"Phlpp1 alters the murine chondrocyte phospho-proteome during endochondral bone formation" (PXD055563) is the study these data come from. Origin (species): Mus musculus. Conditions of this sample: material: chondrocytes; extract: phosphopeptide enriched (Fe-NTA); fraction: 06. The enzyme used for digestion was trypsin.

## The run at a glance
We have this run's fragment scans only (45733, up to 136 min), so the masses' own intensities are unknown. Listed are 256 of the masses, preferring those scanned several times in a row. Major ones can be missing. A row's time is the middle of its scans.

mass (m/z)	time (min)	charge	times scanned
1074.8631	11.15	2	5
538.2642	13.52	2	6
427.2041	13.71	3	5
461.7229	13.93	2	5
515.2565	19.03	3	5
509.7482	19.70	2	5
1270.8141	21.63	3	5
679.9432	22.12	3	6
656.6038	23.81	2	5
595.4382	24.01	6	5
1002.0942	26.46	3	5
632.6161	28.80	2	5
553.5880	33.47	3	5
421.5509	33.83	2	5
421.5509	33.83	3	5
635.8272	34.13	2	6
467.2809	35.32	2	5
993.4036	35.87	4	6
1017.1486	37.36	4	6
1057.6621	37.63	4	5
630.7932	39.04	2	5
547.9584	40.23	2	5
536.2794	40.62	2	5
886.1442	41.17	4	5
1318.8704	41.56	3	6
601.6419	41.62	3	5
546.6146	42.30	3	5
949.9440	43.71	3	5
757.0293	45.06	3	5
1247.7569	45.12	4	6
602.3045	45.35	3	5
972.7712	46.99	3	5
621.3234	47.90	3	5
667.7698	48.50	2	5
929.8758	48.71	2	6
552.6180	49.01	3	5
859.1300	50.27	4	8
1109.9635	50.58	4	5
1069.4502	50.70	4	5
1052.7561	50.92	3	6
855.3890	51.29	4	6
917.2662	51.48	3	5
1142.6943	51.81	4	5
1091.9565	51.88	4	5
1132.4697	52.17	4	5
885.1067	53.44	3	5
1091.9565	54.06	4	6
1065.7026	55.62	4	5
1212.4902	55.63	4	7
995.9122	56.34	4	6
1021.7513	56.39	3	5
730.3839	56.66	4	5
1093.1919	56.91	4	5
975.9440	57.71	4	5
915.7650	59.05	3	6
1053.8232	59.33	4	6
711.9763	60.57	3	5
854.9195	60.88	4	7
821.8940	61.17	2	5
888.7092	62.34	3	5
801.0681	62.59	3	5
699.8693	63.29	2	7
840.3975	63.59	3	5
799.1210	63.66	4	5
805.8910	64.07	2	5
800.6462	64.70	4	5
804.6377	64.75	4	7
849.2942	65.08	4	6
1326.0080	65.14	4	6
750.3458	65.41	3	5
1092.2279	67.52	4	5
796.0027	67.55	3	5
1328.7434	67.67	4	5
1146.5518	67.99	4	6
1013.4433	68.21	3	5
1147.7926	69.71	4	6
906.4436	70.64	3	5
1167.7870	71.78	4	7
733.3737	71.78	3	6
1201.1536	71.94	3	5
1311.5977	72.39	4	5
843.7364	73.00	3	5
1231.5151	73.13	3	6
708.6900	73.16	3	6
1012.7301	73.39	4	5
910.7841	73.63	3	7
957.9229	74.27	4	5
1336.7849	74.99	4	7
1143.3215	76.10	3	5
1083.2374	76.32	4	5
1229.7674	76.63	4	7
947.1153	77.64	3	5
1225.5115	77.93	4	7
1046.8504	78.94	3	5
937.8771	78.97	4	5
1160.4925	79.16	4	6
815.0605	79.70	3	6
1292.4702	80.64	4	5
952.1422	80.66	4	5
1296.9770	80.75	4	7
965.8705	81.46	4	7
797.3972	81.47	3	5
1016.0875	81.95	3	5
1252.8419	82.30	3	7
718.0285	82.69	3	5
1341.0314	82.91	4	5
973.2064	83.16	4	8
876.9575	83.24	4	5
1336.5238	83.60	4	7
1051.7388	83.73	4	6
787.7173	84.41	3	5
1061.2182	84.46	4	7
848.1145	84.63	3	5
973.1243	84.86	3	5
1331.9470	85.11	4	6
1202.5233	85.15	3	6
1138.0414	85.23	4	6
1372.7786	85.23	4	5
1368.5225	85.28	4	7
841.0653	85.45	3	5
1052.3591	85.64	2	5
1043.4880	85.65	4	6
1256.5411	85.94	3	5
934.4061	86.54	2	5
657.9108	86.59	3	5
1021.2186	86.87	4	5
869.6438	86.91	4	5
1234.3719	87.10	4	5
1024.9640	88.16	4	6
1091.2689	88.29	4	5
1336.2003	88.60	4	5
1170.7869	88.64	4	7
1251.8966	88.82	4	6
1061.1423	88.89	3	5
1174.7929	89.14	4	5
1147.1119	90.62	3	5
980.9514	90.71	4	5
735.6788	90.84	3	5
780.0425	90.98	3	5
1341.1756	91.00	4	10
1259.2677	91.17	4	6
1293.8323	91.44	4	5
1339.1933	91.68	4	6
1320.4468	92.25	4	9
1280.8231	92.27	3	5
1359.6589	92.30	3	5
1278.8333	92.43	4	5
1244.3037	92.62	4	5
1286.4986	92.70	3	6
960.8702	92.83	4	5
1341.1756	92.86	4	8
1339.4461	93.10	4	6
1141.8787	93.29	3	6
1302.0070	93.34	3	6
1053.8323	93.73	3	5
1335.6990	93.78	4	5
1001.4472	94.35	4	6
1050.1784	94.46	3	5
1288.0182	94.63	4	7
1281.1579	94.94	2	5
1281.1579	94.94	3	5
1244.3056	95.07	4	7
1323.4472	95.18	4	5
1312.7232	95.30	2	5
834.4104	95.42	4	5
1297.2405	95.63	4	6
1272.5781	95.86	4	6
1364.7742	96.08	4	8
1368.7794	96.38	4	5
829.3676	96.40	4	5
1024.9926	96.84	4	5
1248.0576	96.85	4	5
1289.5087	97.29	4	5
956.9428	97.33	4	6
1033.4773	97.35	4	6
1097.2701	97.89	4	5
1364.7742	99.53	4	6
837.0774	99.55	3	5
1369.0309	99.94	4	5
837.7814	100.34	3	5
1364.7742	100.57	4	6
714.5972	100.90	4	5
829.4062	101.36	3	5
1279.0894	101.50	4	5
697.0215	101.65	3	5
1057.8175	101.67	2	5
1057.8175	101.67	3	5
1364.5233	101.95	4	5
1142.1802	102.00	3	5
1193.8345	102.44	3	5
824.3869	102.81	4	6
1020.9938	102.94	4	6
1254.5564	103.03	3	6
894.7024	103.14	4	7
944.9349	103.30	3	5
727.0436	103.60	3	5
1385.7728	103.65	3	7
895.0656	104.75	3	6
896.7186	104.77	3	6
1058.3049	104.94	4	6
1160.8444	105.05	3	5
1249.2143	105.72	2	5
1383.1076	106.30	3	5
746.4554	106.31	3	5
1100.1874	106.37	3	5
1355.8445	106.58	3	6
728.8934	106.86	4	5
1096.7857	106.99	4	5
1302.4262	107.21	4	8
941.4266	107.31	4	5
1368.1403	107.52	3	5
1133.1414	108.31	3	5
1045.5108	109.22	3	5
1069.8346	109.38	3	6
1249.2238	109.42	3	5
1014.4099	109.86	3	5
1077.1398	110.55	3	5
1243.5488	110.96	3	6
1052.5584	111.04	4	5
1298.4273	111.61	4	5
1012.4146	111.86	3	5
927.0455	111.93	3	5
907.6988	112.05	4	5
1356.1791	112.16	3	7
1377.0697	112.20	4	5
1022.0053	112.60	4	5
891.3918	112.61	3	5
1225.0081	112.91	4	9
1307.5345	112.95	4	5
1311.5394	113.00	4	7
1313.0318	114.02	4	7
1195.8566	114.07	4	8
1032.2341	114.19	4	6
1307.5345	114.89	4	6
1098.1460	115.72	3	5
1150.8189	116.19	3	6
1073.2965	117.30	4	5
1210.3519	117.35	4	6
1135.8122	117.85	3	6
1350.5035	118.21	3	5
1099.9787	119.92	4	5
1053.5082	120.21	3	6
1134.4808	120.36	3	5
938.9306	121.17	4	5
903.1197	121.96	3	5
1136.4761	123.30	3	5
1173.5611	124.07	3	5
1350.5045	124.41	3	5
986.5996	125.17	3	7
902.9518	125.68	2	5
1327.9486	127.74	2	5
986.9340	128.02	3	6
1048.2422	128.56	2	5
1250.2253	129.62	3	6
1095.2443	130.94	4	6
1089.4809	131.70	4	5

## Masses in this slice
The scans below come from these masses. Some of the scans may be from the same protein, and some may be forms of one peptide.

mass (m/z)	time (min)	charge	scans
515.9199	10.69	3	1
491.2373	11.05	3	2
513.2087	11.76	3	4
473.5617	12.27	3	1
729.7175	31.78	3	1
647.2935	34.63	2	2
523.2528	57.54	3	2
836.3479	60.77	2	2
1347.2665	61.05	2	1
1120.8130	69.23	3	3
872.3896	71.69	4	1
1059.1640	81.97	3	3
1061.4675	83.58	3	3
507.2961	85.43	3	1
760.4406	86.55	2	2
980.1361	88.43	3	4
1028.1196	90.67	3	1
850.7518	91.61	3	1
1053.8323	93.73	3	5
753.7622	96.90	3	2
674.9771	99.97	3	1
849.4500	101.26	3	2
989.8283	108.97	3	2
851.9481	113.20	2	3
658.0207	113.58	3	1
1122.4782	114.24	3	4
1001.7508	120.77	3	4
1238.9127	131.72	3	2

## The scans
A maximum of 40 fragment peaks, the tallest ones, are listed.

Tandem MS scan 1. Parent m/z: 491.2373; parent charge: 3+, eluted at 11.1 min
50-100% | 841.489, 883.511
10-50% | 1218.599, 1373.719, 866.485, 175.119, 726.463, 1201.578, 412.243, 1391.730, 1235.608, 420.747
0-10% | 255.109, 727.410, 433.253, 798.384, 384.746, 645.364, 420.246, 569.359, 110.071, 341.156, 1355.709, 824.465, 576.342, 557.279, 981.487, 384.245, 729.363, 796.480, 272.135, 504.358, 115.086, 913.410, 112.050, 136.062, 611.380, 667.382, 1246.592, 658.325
Peptide candidates:
1. [+304.2071]-RDS[+79.9663]ATSHSAR, 90%
Source protein: E3 ubiquitin-protein ligase TRIM65 (Trim65, Q8BFW4)
Assigned peaks:
- 110.07: imm H
- 175.12: y1
- 557.28: y5
- 576.34: b2
- 645.36: b3-H3PO4
- 658.33: y6
- 729.36: y7
- 798.38: y8-H3PO4
- 913.41: y9-H3PO4

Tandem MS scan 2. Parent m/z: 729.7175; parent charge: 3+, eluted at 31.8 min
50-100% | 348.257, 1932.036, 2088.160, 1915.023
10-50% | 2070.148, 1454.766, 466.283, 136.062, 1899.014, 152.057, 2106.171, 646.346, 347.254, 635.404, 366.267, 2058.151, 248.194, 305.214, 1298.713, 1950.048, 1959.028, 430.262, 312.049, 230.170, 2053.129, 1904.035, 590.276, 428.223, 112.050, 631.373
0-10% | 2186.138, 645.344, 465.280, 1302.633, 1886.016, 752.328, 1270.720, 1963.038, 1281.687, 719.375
Peptide candidates:
1. [+304.2071]-RRPESAPAESS[+79.9663]PSK[+304.2071], 55%
2. [+304.2071]-RRPESAPAES[+79.9663]SPSK[+304.2071], 5%
Source protein: Son of sevenless homolog 1 (Sos1, Q62245), if the peptide is right
Assigned peaks (best match):
- 305.21: whole tag
- 635.40: y3
- 1270.72: a9
- 1281.69: b9-NH3
- 1298.71: b9
- 1454.77: b11-H3PO4

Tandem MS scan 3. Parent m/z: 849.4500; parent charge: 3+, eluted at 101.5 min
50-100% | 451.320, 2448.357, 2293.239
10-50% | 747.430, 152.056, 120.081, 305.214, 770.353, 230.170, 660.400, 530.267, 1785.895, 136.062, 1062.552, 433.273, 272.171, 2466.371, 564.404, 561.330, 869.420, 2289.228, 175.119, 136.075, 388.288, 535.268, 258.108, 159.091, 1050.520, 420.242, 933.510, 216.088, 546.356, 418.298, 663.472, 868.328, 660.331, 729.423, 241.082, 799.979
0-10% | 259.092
Peptide candidates:
1. [+304.2071]-DDSLDLSPQGRLS[+79.9663]DVLK[+304.2071], 55%
2. [+304.2071]-DDSLDLS[+79.9663]PQGRLSDVLK[+304.2071], 35%
Source protein: E3 ubiquitin-protein ligase TRIP12 (Trip12, G5E870)
Assigned peaks (best match):
- 305.21: whole tag
- 420.24: b1
- 451.32: y1
- 535.27: b2
- 564.40: y2
- 663.47: y3
- 799.98: y12-H3PO4 2+
- 1050.52: b7
- 1785.90: b14-H3PO4

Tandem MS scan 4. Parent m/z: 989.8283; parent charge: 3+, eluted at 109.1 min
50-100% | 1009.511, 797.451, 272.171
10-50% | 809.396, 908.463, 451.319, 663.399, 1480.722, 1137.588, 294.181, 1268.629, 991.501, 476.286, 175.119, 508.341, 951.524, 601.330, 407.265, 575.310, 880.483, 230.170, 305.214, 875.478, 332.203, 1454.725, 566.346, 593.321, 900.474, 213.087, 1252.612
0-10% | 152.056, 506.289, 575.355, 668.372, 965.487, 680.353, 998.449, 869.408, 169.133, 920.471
Peptide candidates:
1. [+304.2071]-SNSSEVTPPVLSVMGEAT[+79.9663]PVSIEPR, 99%
Source protein: Mitotic deacetylase associated SANT domain protein (Mideas, E9Q2I4)
Assigned peaks:
- 175.12: y1
- 272.17: y2
- 294.18: internal PPV
- 305.21: whole tag
- 407.27: internal PPVL
- 506.29: b2
- 575.31: b3-H2O
- 593.32: b3
- 601.33: y5
- 680.35: b4
- 797.45: y7
- 809.40: b5
- 880.48: y8-H3PO4
- 908.46: b6
- 951.52: y9-H3PO4
- 991.50: b7-H2O
- 1009.51: b7
- 1137.59: y11-H3PO4
- 1268.63: y12-H3PO4
- 1454.73: y14-H3PO4

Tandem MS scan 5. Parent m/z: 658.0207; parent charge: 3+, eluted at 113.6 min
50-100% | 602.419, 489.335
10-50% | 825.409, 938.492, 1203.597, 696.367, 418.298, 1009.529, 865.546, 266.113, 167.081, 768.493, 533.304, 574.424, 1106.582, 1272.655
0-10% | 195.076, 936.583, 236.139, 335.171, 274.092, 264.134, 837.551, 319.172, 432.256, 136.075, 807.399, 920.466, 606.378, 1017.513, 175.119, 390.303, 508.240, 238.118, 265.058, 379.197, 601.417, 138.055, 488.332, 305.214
Peptide candidates:
1. [+304.2071]-LALPS[+79.9663]PALEYTLGSR, 99%
Source protein: Interferon regulatory factor 2-binding protein 1 (Irf2bp1, Q8R3Y8)
Assigned peaks:
- 136.08: imm Y
- 175.12: y1
- 265.06: internal PS[+79.9663]
- 305.21: whole tag
- 319.17: y3
- 390.30: a1
- 418.30: b1
- 432.26: y4
- 489.34: b2
- 533.30: y5
- 574.42: a3
- 602.42: b3
- 696.37: y6
- 768.49: b5-H3PO4
- 807.40: y7-H2O
- 825.41: y7
- 865.55: b6-H3PO4
- 936.58: b7-H3PO4
- 938.49: y8
- 1009.53: y9
- 1106.58: y10
- 1272.66: y12-H3PO4

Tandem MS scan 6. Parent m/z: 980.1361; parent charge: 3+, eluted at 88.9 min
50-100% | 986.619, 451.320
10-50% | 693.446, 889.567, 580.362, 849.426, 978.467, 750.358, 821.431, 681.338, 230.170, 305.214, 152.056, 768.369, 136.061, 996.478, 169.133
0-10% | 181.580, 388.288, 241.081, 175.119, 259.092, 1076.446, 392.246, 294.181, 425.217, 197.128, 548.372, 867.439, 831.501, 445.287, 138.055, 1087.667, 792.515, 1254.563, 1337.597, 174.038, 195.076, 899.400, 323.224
Peptide candidates:
1. [+304.2071]-SSSDSVEEET[+79.9663]VDSDTPPVLEK[+304.2071], 45%
2. [+304.2071]-SSSDSVEEETVDS[+79.9663]DTPPVLEK[+304.2071], 45%
3. [+304.2071]-SSSDSVEEETVDSDT[+79.9663]PPVLEK[+304.2071], 5%
Source protein: MKIAA3013 protein (Scaf11, Q6ZPE9)
Assigned peaks (best match):
- 169.13: internal PV-CO
- 197.13: internal PV
- 241.08: internal EE-H2O
- 259.09: internal EE
- 294.18: internal PPV
- 305.21: whole tag
- 392.25: b1
- 445.29: y5 2+
- 451.32: y1
- 580.36: y2
- 681.34: b4
- 693.45: y3
- 750.36: b5-H2O
- 768.37: b5
- 792.52: y4
- 849.43: b6-H2O
- 867.44: b6
- 889.57: y5
- 978.47: b7-H2O
- 986.62: y6
- 996.48: b7
- 1087.67: y7
- 1254.56: b9
- 1337.60: b10-H3PO4

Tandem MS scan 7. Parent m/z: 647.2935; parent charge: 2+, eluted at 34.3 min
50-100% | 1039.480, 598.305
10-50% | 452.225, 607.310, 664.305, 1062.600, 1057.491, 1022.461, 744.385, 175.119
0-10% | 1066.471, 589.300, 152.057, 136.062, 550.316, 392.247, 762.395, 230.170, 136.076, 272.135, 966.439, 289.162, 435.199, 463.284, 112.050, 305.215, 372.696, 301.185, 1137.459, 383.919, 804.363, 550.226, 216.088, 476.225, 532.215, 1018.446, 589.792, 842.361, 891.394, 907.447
Peptide candidates:
1. [+304.2071]-SAS[+79.9663]PDYNR, 99%
Source protein: E3 ubiquitin-protein ligase TRIP12 (Trip12, G5E870)
Assigned peaks:
- 136.08: imm Y
- 175.12: y1
- 272.14: y2-NH3
- 289.16: y2
- 305.22: whole tag
- 392.25: b1
- 435.20: y3-NH3
- 452.23: y3
- 463.28: b2
- 550.23: y4-NH3
- 598.31: p-H3PO4 2+
- 664.31: y5
- 744.39: b5-H3PO4
- 804.36: y7-H3PO4
- 842.36: b5
- 907.45: b6-H3PO4

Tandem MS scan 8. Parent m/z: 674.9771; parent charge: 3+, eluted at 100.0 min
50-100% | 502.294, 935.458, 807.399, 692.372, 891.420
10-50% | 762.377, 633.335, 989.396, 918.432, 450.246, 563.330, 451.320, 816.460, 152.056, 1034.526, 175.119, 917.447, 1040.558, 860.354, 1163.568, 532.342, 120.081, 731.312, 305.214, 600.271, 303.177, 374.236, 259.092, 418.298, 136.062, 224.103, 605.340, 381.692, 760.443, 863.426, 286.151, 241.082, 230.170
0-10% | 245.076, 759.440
Peptide candidates:
1. [+304.2071]-S[+79.9663]QMEEVQDELFQR, 99%
Source protein: Epidermal growth factor receptor kinase substrate 8 (Eps8, Q08509)
Assigned peaks:
- 120.08: imm F
- 175.12: y1
- 241.08: internal EE-H2O
- 245.08: internal DE
- 259.09: internal EE
- 286.15: y2-NH3
- 303.18: y2
- 305.21: whole tag
- 450.25: y3
- 502.29: b2-H3PO4
- 563.33: y4
- 600.27: b2
- 633.34: b3-H3PO4
- 692.37: y5
- 731.31: b3
- 762.38: b4-H3PO4
- 807.40: y6
- 860.35: b4
- 891.42: b5-H3PO4
- 917.45: y7-H2O
- 918.43: y7-NH3
- 935.46: y7
- 989.40: b5
- 1034.53: y8
- 1163.57: y9

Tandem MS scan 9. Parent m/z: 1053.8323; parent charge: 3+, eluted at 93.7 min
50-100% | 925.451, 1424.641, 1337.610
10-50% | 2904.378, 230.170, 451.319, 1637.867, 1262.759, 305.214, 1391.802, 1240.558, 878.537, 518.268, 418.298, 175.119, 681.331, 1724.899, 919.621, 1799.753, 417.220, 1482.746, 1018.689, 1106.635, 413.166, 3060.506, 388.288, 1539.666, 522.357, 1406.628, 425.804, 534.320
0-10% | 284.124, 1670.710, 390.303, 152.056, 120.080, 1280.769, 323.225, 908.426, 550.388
Peptide candidates:
1. [+304.2071]-LK[+304.2071]S[+79.9663]VEDEMDSPGEEPFYTGQGR, 99%
Source protein: Nuclear factor 1 A-type (Nfia, Q02780)
Assigned peaks:
- 120.08: imm F
- 175.12: y1
- 284.12: internal PGE
- 305.21: whole tag
- 390.30: a1
- 413.17: internal PGEE
- 417.22: y4
- 418.30: b1
- 425.80: b2 2+
- 518.27: y5
- 681.33: y6
- 908.43: y8-NH3
- 919.62: b3-H3PO4
- 925.45: y8
- 1018.69: b4-H3PO4
- 1240.56: y11
- 1262.76: b6-H3PO4
- 1337.61: y12
- 1391.80: b7-H3PO4
- 1406.63: y13-H2O
- 1424.64: y13
- 1539.67: y14
- 1637.87: b9-H3PO4
- 1670.71: y15
- 1724.90: b10-H3PO4
- 1799.75: y16

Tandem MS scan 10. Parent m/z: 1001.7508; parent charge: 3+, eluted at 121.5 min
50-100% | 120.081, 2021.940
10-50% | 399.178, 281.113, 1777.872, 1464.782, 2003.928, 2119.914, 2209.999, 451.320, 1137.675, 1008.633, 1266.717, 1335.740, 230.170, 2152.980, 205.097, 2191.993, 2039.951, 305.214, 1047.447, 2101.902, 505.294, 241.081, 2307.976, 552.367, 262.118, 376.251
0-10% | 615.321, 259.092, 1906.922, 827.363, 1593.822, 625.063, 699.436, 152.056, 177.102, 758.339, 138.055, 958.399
Peptide candidates:
1. [+304.2071]-AEAK[+304.2071]EES[+79.9663]EES[+79.9663]DEDMGFGLFD, 99%
Source protein: Large ribosomal subunit protein uL10 (Rplp0, P14869)
Assigned peaks:
- 120.08: imm F
- 177.10: internal GF-CO
- 205.10: internal GF
- 241.08: internal EE-H2O
- 259.09: internal EE
- 262.12: internal GFG
- 281.11: y2
- 305.21: whole tag
- 376.25: b1
- 505.29: b2
- 1008.63: b4
- 1137.68: b5
- 1266.72: b6
- 1335.74: b7-H3PO4
- 1464.78: b8-H3PO4
- 1593.82: b9-H3PO4
- 2119.91: b13-H3PO4
- 2307.98: b15-H3PO4

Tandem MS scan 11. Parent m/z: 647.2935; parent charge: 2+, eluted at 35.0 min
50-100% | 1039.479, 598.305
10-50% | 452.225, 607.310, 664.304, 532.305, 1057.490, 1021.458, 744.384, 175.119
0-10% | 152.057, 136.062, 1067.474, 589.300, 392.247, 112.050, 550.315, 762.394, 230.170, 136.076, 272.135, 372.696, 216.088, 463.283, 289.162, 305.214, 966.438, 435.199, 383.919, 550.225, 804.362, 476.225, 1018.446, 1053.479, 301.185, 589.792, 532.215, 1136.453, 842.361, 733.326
Same precursor as scan 7. The peaks in common include scan 7's b1, b2, b5, y1, y2, y3 and y5.
Peptide candidates:
1. [+304.2071]-SAS[+79.9663]PDYNR, 99%
Source protein: E3 ubiquitin-protein ligase TRIP12 (Trip12, G5E870)
Assigned peaks:
- 136.08: imm Y
- 175.12: y1
- 272.14: y2-NH3
- 289.16: y2
- 305.21: whole tag
- 392.25: b1
- 435.20: y3-NH3
- 452.23: y3
- 463.28: b2
- 532.31: b3-H3PO4
- 550.23: y4-NH3
- 598.31: p-H3PO4 2+
- 664.30: y5
- 733.33: y6-H3PO4
- 744.38: b5-H3PO4
- 804.36: y7-H3PO4
- 842.36: b5

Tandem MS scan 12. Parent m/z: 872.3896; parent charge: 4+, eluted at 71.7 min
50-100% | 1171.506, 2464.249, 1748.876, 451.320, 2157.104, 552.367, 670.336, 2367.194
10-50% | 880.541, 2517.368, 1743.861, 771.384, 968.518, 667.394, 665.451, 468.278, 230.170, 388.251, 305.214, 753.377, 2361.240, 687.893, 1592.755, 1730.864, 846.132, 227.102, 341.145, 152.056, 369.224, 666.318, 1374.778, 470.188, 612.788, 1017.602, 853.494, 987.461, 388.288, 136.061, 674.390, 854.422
Peptide candidates:
1. [+304.2071]-YSDTTDS[+79.9663]DPENEPFDEDQHSQITK[+304.2071], 90%
Source protein: Phosphatidylinositol 3,4,5-trisphosphate 3-phosphatase and dual-specificity protein phosphatase PTEN (Pten, O08586)
Assigned peaks:
- 227.10: internal PE
- 305.21: whole tag
- 341.15: internal PEN
- 388.25: y4-H2O 2+
- 451.32: y1
- 468.28: b1
- 470.19: internal PENE
- 552.37: y2
- 665.45: y3
- 670.34: b3
- 753.38: b4-H2O
- 771.38: b4
- 854.42: b5-H2O
- 880.54: y5
- 987.46: b6
- 1017.60: y6
- 1171.51: b8-H3PO4
- 1730.86: y12-H2O
- 1748.88: y12

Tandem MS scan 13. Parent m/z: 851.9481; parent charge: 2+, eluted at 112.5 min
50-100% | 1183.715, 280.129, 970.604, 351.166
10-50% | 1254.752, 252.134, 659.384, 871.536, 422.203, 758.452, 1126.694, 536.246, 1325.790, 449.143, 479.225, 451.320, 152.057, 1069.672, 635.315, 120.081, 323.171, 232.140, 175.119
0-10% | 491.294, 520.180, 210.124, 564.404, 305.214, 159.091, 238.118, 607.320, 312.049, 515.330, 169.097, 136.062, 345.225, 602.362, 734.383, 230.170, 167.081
Peptide candidates:
1. [+42.0106]-AS[+79.9663]PAAGGVVIVGSGLIGR, 99%
Source protein: Lambda-crystallin homolog (Cryl1, Q99KP3)
Assigned peaks:
- 169.10: internal PA
- 175.12: y1
- 232.14: y2
- 280.13: b3-H3PO4
- 345.23: y3
- 351.17: b4-H3PO4
- 422.20: b5-H3PO4
- 449.14: b4
- 479.23: b6-H3PO4
- 515.33: y5
- 520.18: b5
- 536.25: b7-H3PO4
- 602.36: y6
- 635.32: b8-H3PO4
- 659.38: y7
- 734.38: b9-H3PO4
- 758.45: y8
- 871.54: y9
- 970.60: y10
- 1069.67: y11
- 1126.69: y12
- 1183.72: y13
- 1254.75: y14
- 1325.79: y15

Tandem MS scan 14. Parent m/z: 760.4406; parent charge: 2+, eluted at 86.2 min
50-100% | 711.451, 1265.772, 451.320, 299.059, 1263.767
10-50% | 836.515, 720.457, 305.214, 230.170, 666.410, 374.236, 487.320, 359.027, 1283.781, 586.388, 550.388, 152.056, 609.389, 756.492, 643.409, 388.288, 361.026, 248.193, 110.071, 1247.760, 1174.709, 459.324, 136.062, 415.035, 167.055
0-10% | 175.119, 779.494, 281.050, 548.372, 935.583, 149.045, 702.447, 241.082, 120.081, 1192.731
Peptide candidates:
1. [+304.2071]-S[+79.9663]LVGLGGTK[+304.2071], 99%
Source protein: Keratin, type II cytoskeletal 2 epidermal (KRT2, P35908, Homo sapiens) (or a close relative), a common contaminant
Assigned peaks:
- 305.21: whole tag
- 451.32: y1
- 487.32: b2-H3PO4
- 586.39: b3-H3PO4
- 609.39: y3
- 643.41: b4-H3PO4
- 666.41: y4
- 711.45: p-H3PO4 2+
- 756.49: b5-H3PO4
- 779.49: y5
- 836.52: y6
- 935.58: y7

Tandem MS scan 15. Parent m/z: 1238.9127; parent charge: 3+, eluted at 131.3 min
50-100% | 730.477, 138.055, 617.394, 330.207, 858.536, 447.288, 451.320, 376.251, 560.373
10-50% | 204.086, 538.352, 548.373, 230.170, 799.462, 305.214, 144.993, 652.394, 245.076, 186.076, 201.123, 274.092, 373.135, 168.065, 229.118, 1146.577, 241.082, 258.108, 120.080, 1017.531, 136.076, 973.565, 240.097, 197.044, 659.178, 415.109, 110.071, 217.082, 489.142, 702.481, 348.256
Peptide candidates:
1. [+304.2071]-AALGLQDS[+79.9663]DDEDAAVDIDEQIESMFNSK[+304.2071], 90%
Source protein: Probable ATP-dependent RNA helicase DDX46 (Ddx46, Q569Z5)
Assigned peaks:
- 120.08: imm F
- 201.12: internal DI-CO
- 217.08: internal ES
- 229.12: internal DI
- 240.10: internal EQ-H2O
- 245.08: internal DE
- 258.11: internal EQ
- 305.21: whole tag
- 348.26: a1
- 373.14: internal DEQ
- 376.25: b1
- 447.29: b2
- 451.32: y1
- 538.35: y2
- 560.37: b3
- 617.39: b4
- 652.39: y3
- 702.48: a5
- 730.48: b5
- 799.46: y4
- 858.54: b6
- 973.57: b7
- 1017.53: y6
- 1146.58: y7

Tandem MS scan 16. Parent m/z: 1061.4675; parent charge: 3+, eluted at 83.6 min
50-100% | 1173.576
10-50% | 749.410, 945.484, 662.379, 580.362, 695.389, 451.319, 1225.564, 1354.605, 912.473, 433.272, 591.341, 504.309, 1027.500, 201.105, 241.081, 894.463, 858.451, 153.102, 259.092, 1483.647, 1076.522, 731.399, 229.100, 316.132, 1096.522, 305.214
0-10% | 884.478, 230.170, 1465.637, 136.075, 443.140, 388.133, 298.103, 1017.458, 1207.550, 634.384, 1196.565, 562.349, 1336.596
Peptide candidates:
1. [+304.2071]-QASASYDS[+79.9663]EEEEEGLPMSYDEK[+304.2071], 99%
Source protein: Bromodomain-containing protein 3 (Brd3, Q8K2F0)
Assigned peaks:
- 136.08: imm Y
- 201.11: internal PM-CO
- 229.10: internal PM
- 241.08: internal EE-H2O
- 259.09: internal EE
- 305.21: whole tag
- 316.13: internal PMS
- 388.13: internal EEE
- 433.27: b1
- 451.32: y1
- 504.31: b2
- 562.35: y2-H2O
- 580.36: y2
- 591.34: b3
- 634.38: a4
- 662.38: b4
- 695.39: y3
- 731.40: b5-H2O
- 749.41: b5
- 858.45: y4
- 884.48: a6
- 894.46: b6-H2O
- 912.47: b6
- 945.48: y5
- 1027.50: b7
- 1076.52: y6
- 1096.52: b8-H3PO4
- 1173.58: y7
- 1225.56: b9-H3PO4
- 1354.61: b10-H3PO4
- 1483.65: b11-H3PO4

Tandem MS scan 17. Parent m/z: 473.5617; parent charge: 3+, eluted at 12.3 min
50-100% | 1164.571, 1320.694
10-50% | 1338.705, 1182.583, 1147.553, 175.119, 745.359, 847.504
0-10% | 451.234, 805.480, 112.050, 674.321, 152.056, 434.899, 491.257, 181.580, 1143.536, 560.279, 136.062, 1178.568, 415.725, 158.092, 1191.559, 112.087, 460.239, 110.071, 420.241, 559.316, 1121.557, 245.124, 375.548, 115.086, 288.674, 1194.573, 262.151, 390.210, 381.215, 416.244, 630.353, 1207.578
Peptide candidates:
1. [+304.2071]-DRANS[+79.9663]TQSR, 99%
Source protein: WD repeat-containing protein 20 (Wdr20, Q3UWE6)
Assigned peaks:
- 112.09: imm R-NH3
- 158.09: y1-NH3
- 175.12: y1
- 245.12: y2-NH3
- 262.15: y2
- 288.67: b2 2+
- 381.22: b4 2+
- 390.21: y3
- 415.73: b5-H3PO4 2+
- 420.24: b1
- 451.23: y8-H3PO4 2+
- 491.26: y4
- 559.32: b2-NH3
- 560.28: y5-H3PO4
- 630.35: b3-NH3
- 674.32: y6-H3PO4
- 745.36: y7-H3PO4

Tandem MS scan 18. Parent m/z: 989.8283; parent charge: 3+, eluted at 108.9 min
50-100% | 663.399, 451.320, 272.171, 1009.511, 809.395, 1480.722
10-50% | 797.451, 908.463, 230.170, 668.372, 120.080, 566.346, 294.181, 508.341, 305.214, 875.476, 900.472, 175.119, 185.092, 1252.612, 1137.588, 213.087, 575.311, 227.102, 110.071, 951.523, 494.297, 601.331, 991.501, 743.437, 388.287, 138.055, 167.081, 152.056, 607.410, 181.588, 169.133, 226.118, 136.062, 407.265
The same precursor as scan 4 and at about the same time. Recurring here: scan 4's b5, b6, b7, y1, y2, y5 and y7.
Peptide candidates:
1. [+304.2071]-SNSSEVTPPVLSVMGEAT[+79.9663]PVSIEPR, 90%
Source protein: Mitotic deacetylase associated SANT domain protein (Mideas, E9Q2I4)
Assigned peaks:
- 175.12: y1
- 272.17: y2
- 294.18: internal PPV
- 305.21: whole tag
- 407.27: internal PPVL
- 494.30: internal PPVLS
- 575.31: b3-H2O
- 601.33: y5
- 797.45: y7
- 809.40: b5
- 908.46: b6
- 951.52: y9-H3PO4
- 991.50: b7-H2O
- 1009.51: b7
- 1137.59: y11-H3PO4

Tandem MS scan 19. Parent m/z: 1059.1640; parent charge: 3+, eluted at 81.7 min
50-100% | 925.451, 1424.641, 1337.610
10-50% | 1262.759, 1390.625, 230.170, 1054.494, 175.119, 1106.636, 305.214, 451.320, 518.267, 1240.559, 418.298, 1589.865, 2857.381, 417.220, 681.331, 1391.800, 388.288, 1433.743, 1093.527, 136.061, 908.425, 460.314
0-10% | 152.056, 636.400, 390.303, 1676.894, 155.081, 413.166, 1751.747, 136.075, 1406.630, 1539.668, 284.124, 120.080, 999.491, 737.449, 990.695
Relative to scan 9, this peptide measures about 16.00 Da heavier. The peaks in common include scan 9's y4, y5, y6, y8, y11, y12, y13 and y14.
Peptide candidates:
1. [+304.2071]-LK[+304.2071]S[+79.9663]VEDEM[+15.9949]DSPGEEPFYTGQGR, 99%
Source protein: Nuclear factor 1 A-type (Nfia, Q02780)
Assigned peaks:
- 120.08: imm F
- 136.08: imm Y
- 155.08: internal PG
- 175.12: y1
- 284.12: internal PGE
- 305.21: whole tag
- 390.30: a1
- 413.17: internal PGEE
- 417.22: y4
- 418.30: b1
- 460.31: b3-H3PO4 2+
- 518.27: y5
- 681.33: y6
- 908.43: y8-NH3
- 925.45: y8
- 1054.49: y9
- 1240.56: y11
- 1262.76: b6-H3PO4
- 1337.61: y12
- 1391.80: b7-H3PO4
- 1406.63: y13-H2O
- 1424.64: y13
- 1539.67: y14
- 1751.75: y16-CH4SO

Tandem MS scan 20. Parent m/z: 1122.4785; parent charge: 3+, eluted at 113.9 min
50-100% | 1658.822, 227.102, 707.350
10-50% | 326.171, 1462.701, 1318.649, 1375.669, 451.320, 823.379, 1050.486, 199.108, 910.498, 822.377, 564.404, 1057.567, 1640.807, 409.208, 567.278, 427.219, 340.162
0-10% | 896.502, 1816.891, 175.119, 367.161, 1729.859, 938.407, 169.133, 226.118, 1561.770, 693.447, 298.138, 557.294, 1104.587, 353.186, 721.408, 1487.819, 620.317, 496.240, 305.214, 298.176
Peptide candidates: not identified

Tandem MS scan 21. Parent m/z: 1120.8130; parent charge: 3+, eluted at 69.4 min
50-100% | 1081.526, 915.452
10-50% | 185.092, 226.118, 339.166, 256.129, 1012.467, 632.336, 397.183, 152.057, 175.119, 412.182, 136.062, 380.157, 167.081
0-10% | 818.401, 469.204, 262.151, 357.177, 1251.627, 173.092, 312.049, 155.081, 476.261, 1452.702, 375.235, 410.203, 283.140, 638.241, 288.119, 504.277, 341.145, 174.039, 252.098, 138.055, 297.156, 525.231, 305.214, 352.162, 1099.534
Peptide candidates:
1. [+42.0106]-AAATADPGAGNPQAGDSSGGDSGGGLPS[+79.9663]PGEQELSR, 90%
Source protein: Ran-binding protein 10 (Ranbp10, Q6VN19)
Assigned peaks:
- 155.08: internal PG
- 167.08: b2-H2O
- 173.09: internal AT
- 175.12: y1
- 185.09: b2
- 226.12: internal PQ
- 256.13: b3
- 262.15: y2
- 283.14: internal PGAG
- 288.12: internal TAD
- 297.16: internal PQA
- 339.17: b4-H2O
- 341.15: internal ADPG
- 357.18: b4
- 375.24: y3
- 397.18: internal GNPQ
- 410.20: b5-H2O
- 412.18: internal PGEQ
- 469.20: internal PQAGD
- 504.28: y4
- 525.23: b6-H2O
- 632.34: y5
- 818.40: y7
- 915.45: y8
- 1081.53: y10-H3PO4
- 1251.63: y12-H3PO4
- 1452.70: y15-H3PO4

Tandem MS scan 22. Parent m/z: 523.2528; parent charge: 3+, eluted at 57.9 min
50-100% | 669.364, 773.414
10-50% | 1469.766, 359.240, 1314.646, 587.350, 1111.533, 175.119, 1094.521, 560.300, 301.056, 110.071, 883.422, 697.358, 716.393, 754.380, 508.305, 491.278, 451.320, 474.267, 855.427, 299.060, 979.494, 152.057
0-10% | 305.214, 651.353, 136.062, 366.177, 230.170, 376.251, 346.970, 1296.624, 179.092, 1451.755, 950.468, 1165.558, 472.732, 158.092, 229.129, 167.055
Peptide candidates:
1. [+304.2071]-ADS[+79.9663]HGELDLAR, 99%
Source protein: Acyl-coenzyme A thioesterase 1 (Acot1, O55137) (or a close relative)
Assigned peaks:
- 110.07: imm H
- 158.09: y1-NH3
- 175.12: y1
- 229.13: y2-NH3
- 305.21: whole tag
- 359.24: y3
- 376.25: b1
- 474.27: y4
- 491.28: b2
- 560.30: b3-H3PO4
- 587.35: y5
- 697.36: b4-H3PO4
- 716.39: y6
- 754.38: b5-H3PO4
- 773.41: y7
- 883.42: b6-H3PO4
- 979.49: y9-H3PO4
- 1094.52: y10-H3PO4
- 1111.53: b8-H3PO4

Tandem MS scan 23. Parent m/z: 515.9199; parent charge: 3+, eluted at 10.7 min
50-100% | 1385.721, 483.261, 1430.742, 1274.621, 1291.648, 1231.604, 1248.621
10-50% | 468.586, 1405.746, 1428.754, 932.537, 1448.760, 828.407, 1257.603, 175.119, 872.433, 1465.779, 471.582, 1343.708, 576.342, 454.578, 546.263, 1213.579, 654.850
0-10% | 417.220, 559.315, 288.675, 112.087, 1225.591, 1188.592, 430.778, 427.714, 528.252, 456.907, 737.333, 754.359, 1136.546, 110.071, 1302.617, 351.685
Peptide candidates:
1. [+304.2071]-RDTS[+79.9663]RENQR, 70%
2. [+304.2071]-RDT[+79.9663]SRENQR, 30%
Source protein: MKIAA3013 protein (Scaf11, Q6ZPE9)
Assigned peaks (best match):
- 112.09: imm R-NH3
- 175.12: y1
- 288.68: b2 2+
- 351.69: y5 2+
- 417.22: y3
- 483.26: p-H3PO4 3+
- 528.25: y4-H2O
- 546.26: y4
- 559.32: b2-NH3
- 576.34: b2
- 872.43: y7-H3PO4

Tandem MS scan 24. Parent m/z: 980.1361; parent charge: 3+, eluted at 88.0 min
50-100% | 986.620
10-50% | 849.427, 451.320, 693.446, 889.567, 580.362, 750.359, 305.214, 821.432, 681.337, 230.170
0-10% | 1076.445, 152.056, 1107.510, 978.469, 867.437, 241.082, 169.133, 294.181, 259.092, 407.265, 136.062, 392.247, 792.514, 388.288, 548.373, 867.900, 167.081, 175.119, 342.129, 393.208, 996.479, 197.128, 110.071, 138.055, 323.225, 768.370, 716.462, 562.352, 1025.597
Peptide candidates:
1. [+304.2071]-SSSDSVEEETVDS[+79.9663]DTPPVLEK[+304.2071], 30%
2. [+304.2071]-SSSDSVEEETVDSDT[+79.9663]PPVLEK[+304.2071], 30%
3. [+304.2071]-SSSDSVEEET[+79.9663]VDSDTPPVLEK[+304.2071], 30%
Source protein: MKIAA3013 protein (Scaf11, Q6ZPE9)
Assigned peaks (best match):
- 169.13: internal PV-CO
- 197.13: internal PV
- 241.08: internal EE-H2O
- 259.09: internal EE
- 294.18: internal PPV
- 305.21: whole tag
- 392.25: b1
- 407.27: internal PPVL
- 451.32: y1
- 562.35: y2-H2O
- 580.36: y2
- 681.34: b4
- 693.45: y3
- 750.36: b5-H2O
- 768.37: b5
- 792.51: y4
- 849.43: b6-H2O
- 867.44: b6
- 889.57: y5
- 978.47: b7-H2O
- 986.62: y6
- 996.48: b7
- 1107.51: b8-H2O

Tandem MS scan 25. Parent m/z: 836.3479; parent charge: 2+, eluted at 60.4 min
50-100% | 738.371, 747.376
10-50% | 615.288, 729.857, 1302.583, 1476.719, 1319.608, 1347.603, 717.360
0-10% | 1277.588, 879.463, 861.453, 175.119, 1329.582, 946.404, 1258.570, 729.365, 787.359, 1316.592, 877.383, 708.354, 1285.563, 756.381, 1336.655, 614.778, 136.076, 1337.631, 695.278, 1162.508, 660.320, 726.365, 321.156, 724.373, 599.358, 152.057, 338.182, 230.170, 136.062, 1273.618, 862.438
Peptide candidates:
1. [+304.2071]-S[+79.9663]RS[+79.9663]FDYNYR, 90%
Source protein: Serine/arginine-rich splicing factor 10 (Srsf10, Q9R0U0)
Assigned peaks:
- 136.08: imm Y
- 175.12: y1
- 321.16: y2-NH3
- 338.18: y2
- 615.29: y4
- 787.36: p-H3PO4 2+
- 877.38: y6
- 946.40: y7-H3PO4

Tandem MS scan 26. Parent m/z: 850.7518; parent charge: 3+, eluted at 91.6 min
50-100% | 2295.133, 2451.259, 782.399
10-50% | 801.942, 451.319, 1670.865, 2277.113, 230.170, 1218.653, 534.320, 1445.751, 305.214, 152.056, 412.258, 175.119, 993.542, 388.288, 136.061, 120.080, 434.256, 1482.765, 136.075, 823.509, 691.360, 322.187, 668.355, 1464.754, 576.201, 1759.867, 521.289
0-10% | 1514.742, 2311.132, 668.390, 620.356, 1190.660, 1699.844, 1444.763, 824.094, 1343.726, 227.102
Peptide candidates:
1. [+304.2071]-ESFNPETYELDK[+304.2071]S[+79.9663]FR, 99%
Source protein: Selenide, water dikinase 1 (Sephs1, Q8BH69)
Assigned peaks:
- 120.08: imm F
- 136.08: imm Y
- 175.12: y1
- 305.21: whole tag
- 322.19: y2
- 412.26: y4-H3PO4 2+
- 434.26: b1
- 521.29: b2
- 668.36: b3
- 782.40: b4
- 823.51: y4-H3PO4
- 1343.73: y8-H3PO4
- 1444.76: y9-H3PO4
- 1514.74: b10
- 1670.87: y11-H3PO4

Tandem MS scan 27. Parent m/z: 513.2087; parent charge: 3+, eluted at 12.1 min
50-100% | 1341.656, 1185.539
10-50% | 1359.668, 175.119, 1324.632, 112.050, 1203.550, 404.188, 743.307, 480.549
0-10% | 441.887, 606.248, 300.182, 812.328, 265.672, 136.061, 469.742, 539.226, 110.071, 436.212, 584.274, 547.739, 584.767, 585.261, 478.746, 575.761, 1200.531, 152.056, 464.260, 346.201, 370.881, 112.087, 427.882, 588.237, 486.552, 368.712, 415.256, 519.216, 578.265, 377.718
Peptide candidates:
1. [+304.2071]-S[+79.9663]RS[+79.9663]HSDNDR, 80%
2. [+304.2071]-S[+79.9663]RSHS[+79.9663]DNDR, 15%
Source protein: Serine/arginine-rich splicing factor 10 (Srsf10, Q9R0U0)
Assigned peaks (best match):
- 110.07: imm H
- 112.09: imm R-NH3
- 175.12: y1
- 265.67: b2-H3PO4 2+
- 404.19: y3
- 480.55: p-H3PO4 3+
- 519.22: y4
- 588.24: y5-H2O
- 606.25: y5
- 743.31: y6
- 812.33: y7-H3PO4

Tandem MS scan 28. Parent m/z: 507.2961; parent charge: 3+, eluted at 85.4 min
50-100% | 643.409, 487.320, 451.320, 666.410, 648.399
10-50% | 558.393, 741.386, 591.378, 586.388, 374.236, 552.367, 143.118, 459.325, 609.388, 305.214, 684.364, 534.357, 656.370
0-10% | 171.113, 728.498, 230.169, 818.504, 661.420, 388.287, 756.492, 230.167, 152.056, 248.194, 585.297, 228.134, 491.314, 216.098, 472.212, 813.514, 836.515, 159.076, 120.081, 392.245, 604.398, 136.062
The same neutral mass as scan 14, in a different charge state. The peaks in common include scan 14's y1, y3, y4 and y6.
Peptide candidates:
1. [+304.2071]-S[+79.9663]LVGLGGTK[+304.2071], 99%
Source protein: Keratin, type II cytoskeletal 2 epidermal (KRT2, P35908, Homo sapiens) (or a close relative), a common contaminant
Assigned peaks:
- 143.12: internal GL-CO
- 159.08: internal GT
- 171.11: internal GL
- 216.10: internal GGT
- 228.13: internal GLG
- 305.21: whole tag
- 451.32: y1
- 472.21: b1
- 487.32: b2-H3PO4
- 534.36: y2-H2O
- 552.37: y2
- 585.30: b2
- 586.39: b3-H3PO4
- 591.38: y3-H2O
- 609.39: y3
- 643.41: b4-H3PO4
- 648.40: y4-H2O
- 656.37: a3
- 666.41: y4
- 684.36: b3
- 741.39: b4
- 756.49: b5-H3PO4
- 813.51: b6-H3PO4
- 818.50: y6-H2O
- 836.52: y6

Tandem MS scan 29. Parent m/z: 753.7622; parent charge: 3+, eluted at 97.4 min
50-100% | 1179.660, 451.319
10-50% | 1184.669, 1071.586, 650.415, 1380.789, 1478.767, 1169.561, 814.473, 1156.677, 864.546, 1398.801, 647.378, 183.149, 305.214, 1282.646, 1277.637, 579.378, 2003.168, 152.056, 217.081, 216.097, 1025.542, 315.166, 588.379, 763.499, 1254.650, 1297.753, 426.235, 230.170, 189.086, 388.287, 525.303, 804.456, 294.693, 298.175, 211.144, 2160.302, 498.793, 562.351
Peptide candidates:
1. [+304.2071]-RVS[+79.9663]QEANLLTLAQK[+304.2071], 99%
Source protein: Mitotic deacetylase associated SANT domain protein (Mideas, E9Q2I4)
Assigned peaks:
- 305.21: whole tag
- 451.32: y1
- 562.35: y2-NH3
- 579.38: y2
- 650.42: y3
- 763.50: y4
- 864.55: y5
- 1071.59: b7-H3PO4
- 1169.56: b7
- 1184.67: b8-H3PO4
- 1254.65: a8
- 1282.65: b8
- 1297.75: b9-H3PO4
- 1398.80: b10-H3PO4
- 1478.77: b10-H2O

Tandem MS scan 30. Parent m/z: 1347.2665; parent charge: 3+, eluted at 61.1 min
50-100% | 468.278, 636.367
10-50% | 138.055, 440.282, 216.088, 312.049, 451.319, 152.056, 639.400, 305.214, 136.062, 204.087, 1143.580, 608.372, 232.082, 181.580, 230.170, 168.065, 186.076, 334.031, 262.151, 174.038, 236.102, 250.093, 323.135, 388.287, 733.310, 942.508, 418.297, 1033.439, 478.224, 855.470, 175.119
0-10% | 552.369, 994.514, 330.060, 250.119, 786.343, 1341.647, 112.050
Peptide candidates:
1. [+304.2071]-YPAPSSSSSSSSSSSSSSPSSVNYS[+79.9663]ESNSTDSTK[+304.2071] picked at isotope +2, 25%
2. [+304.2071]-YPAPSSSSSSSSSSSSSS[+79.9663]PSSVNYSESNSTDSTK[+304.2071] picked at isotope +2, 15%
3. [+304.2071]-YPAPSSSS[+79.9663]SSSSSSSSSSPSSVNYSESNSTDSTK[+304.2071] picked at isotope +2, 5%
4. [+304.2071]-YPAPSSSSS[+79.9663]SSSSSSSSSPSSVNYSESNSTDSTK[+304.2071] picked at isotope +2, 5%
Source protein: Ran-binding protein 10 (Ranbp10, Q6VN19), if the peptide is right
Assigned peaks (best match):
- 305.21: whole tag
- 440.28: a1
- 451.32: y1
- 468.28: b1
- 552.37: y2
- 608.37: a3
- 636.37: b3
- 639.40: y3
- 855.47: y5
- 942.51: y6
- 994.51: b7
- 1143.58: y8
- 1341.65: y10-H3PO4

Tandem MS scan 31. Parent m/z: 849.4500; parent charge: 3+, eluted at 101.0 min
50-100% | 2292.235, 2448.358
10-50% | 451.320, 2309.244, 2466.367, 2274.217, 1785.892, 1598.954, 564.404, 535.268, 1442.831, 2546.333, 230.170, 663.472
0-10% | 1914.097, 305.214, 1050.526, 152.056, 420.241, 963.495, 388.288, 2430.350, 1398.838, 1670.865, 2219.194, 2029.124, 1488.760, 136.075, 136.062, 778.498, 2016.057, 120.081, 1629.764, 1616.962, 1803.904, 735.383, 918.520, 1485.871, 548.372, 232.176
Peptide candidates:
1. [+304.2071]-DDSLDLSPQGRLS[+79.9663]DVLK[+304.2071], 99%
Source protein: E3 ubiquitin-protein ligase TRIP12 (Trip12, G5E870)
Assigned peaks:
- 305.21: whole tag
- 420.24: b1
- 451.32: y1
- 535.27: b2
- 564.40: y2
- 663.47: y3
- 735.38: b4
- 778.50: y4
- 963.50: b6
- 1050.53: b7
- 1398.84: y10-H3PO4
- 1485.87: y11-H3PO4
- 1488.76: b11
- 1598.95: y12-H3PO4
- 1670.87: b13-H3PO4
- 1785.89: b14-H3PO4
- 1914.10: y15-H3PO4
- 2029.12: y16-H3PO4
- 2546.33: p

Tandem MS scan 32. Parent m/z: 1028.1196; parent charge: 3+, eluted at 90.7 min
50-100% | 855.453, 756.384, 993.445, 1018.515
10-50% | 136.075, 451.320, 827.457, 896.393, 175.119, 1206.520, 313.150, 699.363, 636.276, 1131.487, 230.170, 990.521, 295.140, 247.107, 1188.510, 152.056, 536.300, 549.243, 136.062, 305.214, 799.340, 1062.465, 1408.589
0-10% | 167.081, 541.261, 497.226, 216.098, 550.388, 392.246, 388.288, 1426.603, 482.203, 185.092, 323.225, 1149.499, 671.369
Peptide candidates:
1. [+304.2071]-SSGYGVYPSQLNGYGSS[+79.9663]PPYSQMDR picked at isotope +1, 85%
Source protein: Epidermal growth factor receptor kinase substrate 8 (Eps8, Q08509)
Assigned peaks:
- 136.08: imm Y
- 167.08: internal PS-H2O
- 175.12: y1
- 185.09: internal PS
- 216.10: internal SQ
- 295.14: internal PSQ-H2O
- 305.21: whole tag
- 313.15: internal PSQ
- 392.25: b1
- 497.23: y8 2+
- 536.30: b3
- 549.24: y4
- 636.28: y5
- 671.37: a4
- 699.36: b4
- 756.38: b5
- 799.34: y6
- 827.46: a6
- 855.45: b6
- 896.39: y7
- 990.52: a7
- 993.45: y8
- 1018.52: b7
- 1062.47: y9-H3PO4
- 1149.50: y10-H3PO4
- 1206.52: y11-H3PO4
- 1426.60: y13-H3PO4

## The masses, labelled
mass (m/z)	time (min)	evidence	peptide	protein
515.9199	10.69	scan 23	[+304.2071]-RDTS[+79.9663]RENQR (site uncertain)	Scaf11
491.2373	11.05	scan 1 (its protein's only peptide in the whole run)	[+304.2071]-RDS[+79.9663]ATSHSAR	Trim65 (rests on one peptide)
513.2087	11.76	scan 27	[+304.2071]-S[+79.9663]RS[+79.9663]HSDNDR (site uncertain)	Srsf10
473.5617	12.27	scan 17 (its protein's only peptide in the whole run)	[+304.2071]-DRANS[+79.9663]TQSR	Wdr20 (rests on one peptide)
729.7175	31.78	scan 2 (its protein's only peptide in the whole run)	[+304.2071]-RRPESAPAESS[+79.9663]PSK[+304.2071] (uncertain)	Sos1, if the peptide is right (rests on one peptide)
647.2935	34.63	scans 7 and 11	[+304.2071]-SAS[+79.9663]PDYNR	Trip12
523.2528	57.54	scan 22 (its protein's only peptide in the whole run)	[+304.2071]-ADS[+79.9663]HGELDLAR	Acot1 (or a close relative) (rests on one peptide)
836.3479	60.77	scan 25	[+304.2071]-S[+79.9663]RS[+79.9663]FDYNYR	Srsf10
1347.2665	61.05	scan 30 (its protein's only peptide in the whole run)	[+304.2071]-YPAPSSSSSSSSSSSSSSPSSVNYS[+79.9663]ESNSTDSTK[+304.2071] picked at isotope +2 (only a guess)	Ranbp10, if the peptide is right (rests on one peptide)
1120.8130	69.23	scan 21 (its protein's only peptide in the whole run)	[+42.0106]-AAATADPGAGNPQAGDSSGGDSGGGLPS[+79.9663]PGEQELSR	Ranbp10 (rests on one peptide)
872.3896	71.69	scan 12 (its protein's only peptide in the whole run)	[+304.2071]-YSDTTDS[+79.9663]DPENEPFDEDQHSQITK[+304.2071]	Pten (rests on one peptide)
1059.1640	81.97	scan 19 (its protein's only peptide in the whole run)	[+304.2071]-LK[+304.2071]S[+79.9663]VEDEM[+15.9949]DSPGEEPFYTGQGR	Nfia (rests on one peptide)
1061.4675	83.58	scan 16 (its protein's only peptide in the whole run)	[+304.2071]-QASASYDS[+79.9663]EEEEEGLPMSYDEK[+304.2071]	Brd3 (rests on one peptide)
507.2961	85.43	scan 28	[+304.2071]-S[+79.9663]LVGLGGTK[+304.2071]	KRT2 of Homo sapiens (or a close relative), a contaminant
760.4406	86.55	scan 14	[+304.2071]-S[+79.9663]LVGLGGTK[+304.2071]	KRT2 of Homo sapiens (or a close relative), a contaminant
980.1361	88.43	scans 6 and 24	[+304.2071]-SSSDSVEEET[+79.9663]VDSDTPPVLEK[+304.2071] (site uncertain)	Scaf11
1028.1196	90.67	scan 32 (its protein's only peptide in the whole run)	[+304.2071]-SSGYGVYPSQLNGYGSS[+79.9663]PPYSQMDR picked at isotope +1	Eps8 (rests on one peptide)
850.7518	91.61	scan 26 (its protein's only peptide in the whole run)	[+304.2071]-ESFNPETYELDK[+304.2071]S[+79.9663]FR	Sephs1 (rests on one peptide)
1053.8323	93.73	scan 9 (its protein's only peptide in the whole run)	[+304.2071]-LK[+304.2071]S[+79.9663]VEDEMDSPGEEPFYTGQGR	Nfia (rests on one peptide)
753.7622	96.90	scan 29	[+304.2071]-RVS[+79.9663]QEANLLTLAQK[+304.2071]	Mideas
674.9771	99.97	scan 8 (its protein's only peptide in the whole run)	[+304.2071]-S[+79.9663]QMEEVQDELFQR	Eps8 (rests on one peptide)
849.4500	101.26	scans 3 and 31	[+304.2071]-DDSLDLSPQGRLS[+79.9663]DVLK[+304.2071]	Trip12
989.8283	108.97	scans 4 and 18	[+304.2071]-SNSSEVTPPVLSVMGEAT[+79.9663]PVSIEPR	Mideas
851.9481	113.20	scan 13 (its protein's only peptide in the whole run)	[+42.0106]-AS[+79.9663]PAAGGVVIVGSGLIGR	Cryl1 (rests on one peptide)
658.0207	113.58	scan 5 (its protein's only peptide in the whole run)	[+304.2071]-LALPS[+79.9663]PALEYTLGSR	Irf2bp1 (rests on one peptide)
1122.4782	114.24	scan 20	unknown	-
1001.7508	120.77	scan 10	[+304.2071]-AEAK[+304.2071]EES[+79.9663]EES[+79.9663]DEDMGFGLFD	Rplp0
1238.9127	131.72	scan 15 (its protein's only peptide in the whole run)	[+304.2071]-AALGLQDS[+79.9663]DDEDAAVDIDEQIESMFNSK[+304.2071]	Ddx46 (rests on one peptide)

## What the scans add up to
- Scans 3, 7, 11 and 31: 2 peptides of E3 ubiquitin-protein ligase TRIP12 (Trip12, G5E870). These scans cover residues 75-82 and 1018-1034 of its 2025 residues.
- Scans 4, 18 and 29: 2 peptides of Mitotic deacetylase associated SANT domain protein (Mideas, E9Q2I4). These scans cover residues 454-467 and 690-714 of its 1089 residues.
- Scans 6, 23 and 24: 2 peptides of MKIAA3013 protein (Scaf11, Q6ZPE9). These scans cover residues 425-445 and 935-943 of its 1461 residues.
- Scans 8 and 32: 2 peptides of Epidermal growth factor receptor kinase substrate 8 (Eps8, Q08509). These scans cover residues 9-33 and 684-696 of its 821 residues.
- Scans 25 and 27: 2 peptides of Serine/arginine-rich splicing factor 10 (Srsf10, Q9R0U0). These scans cover residues 131-139 and 156-164 of its 262 residues.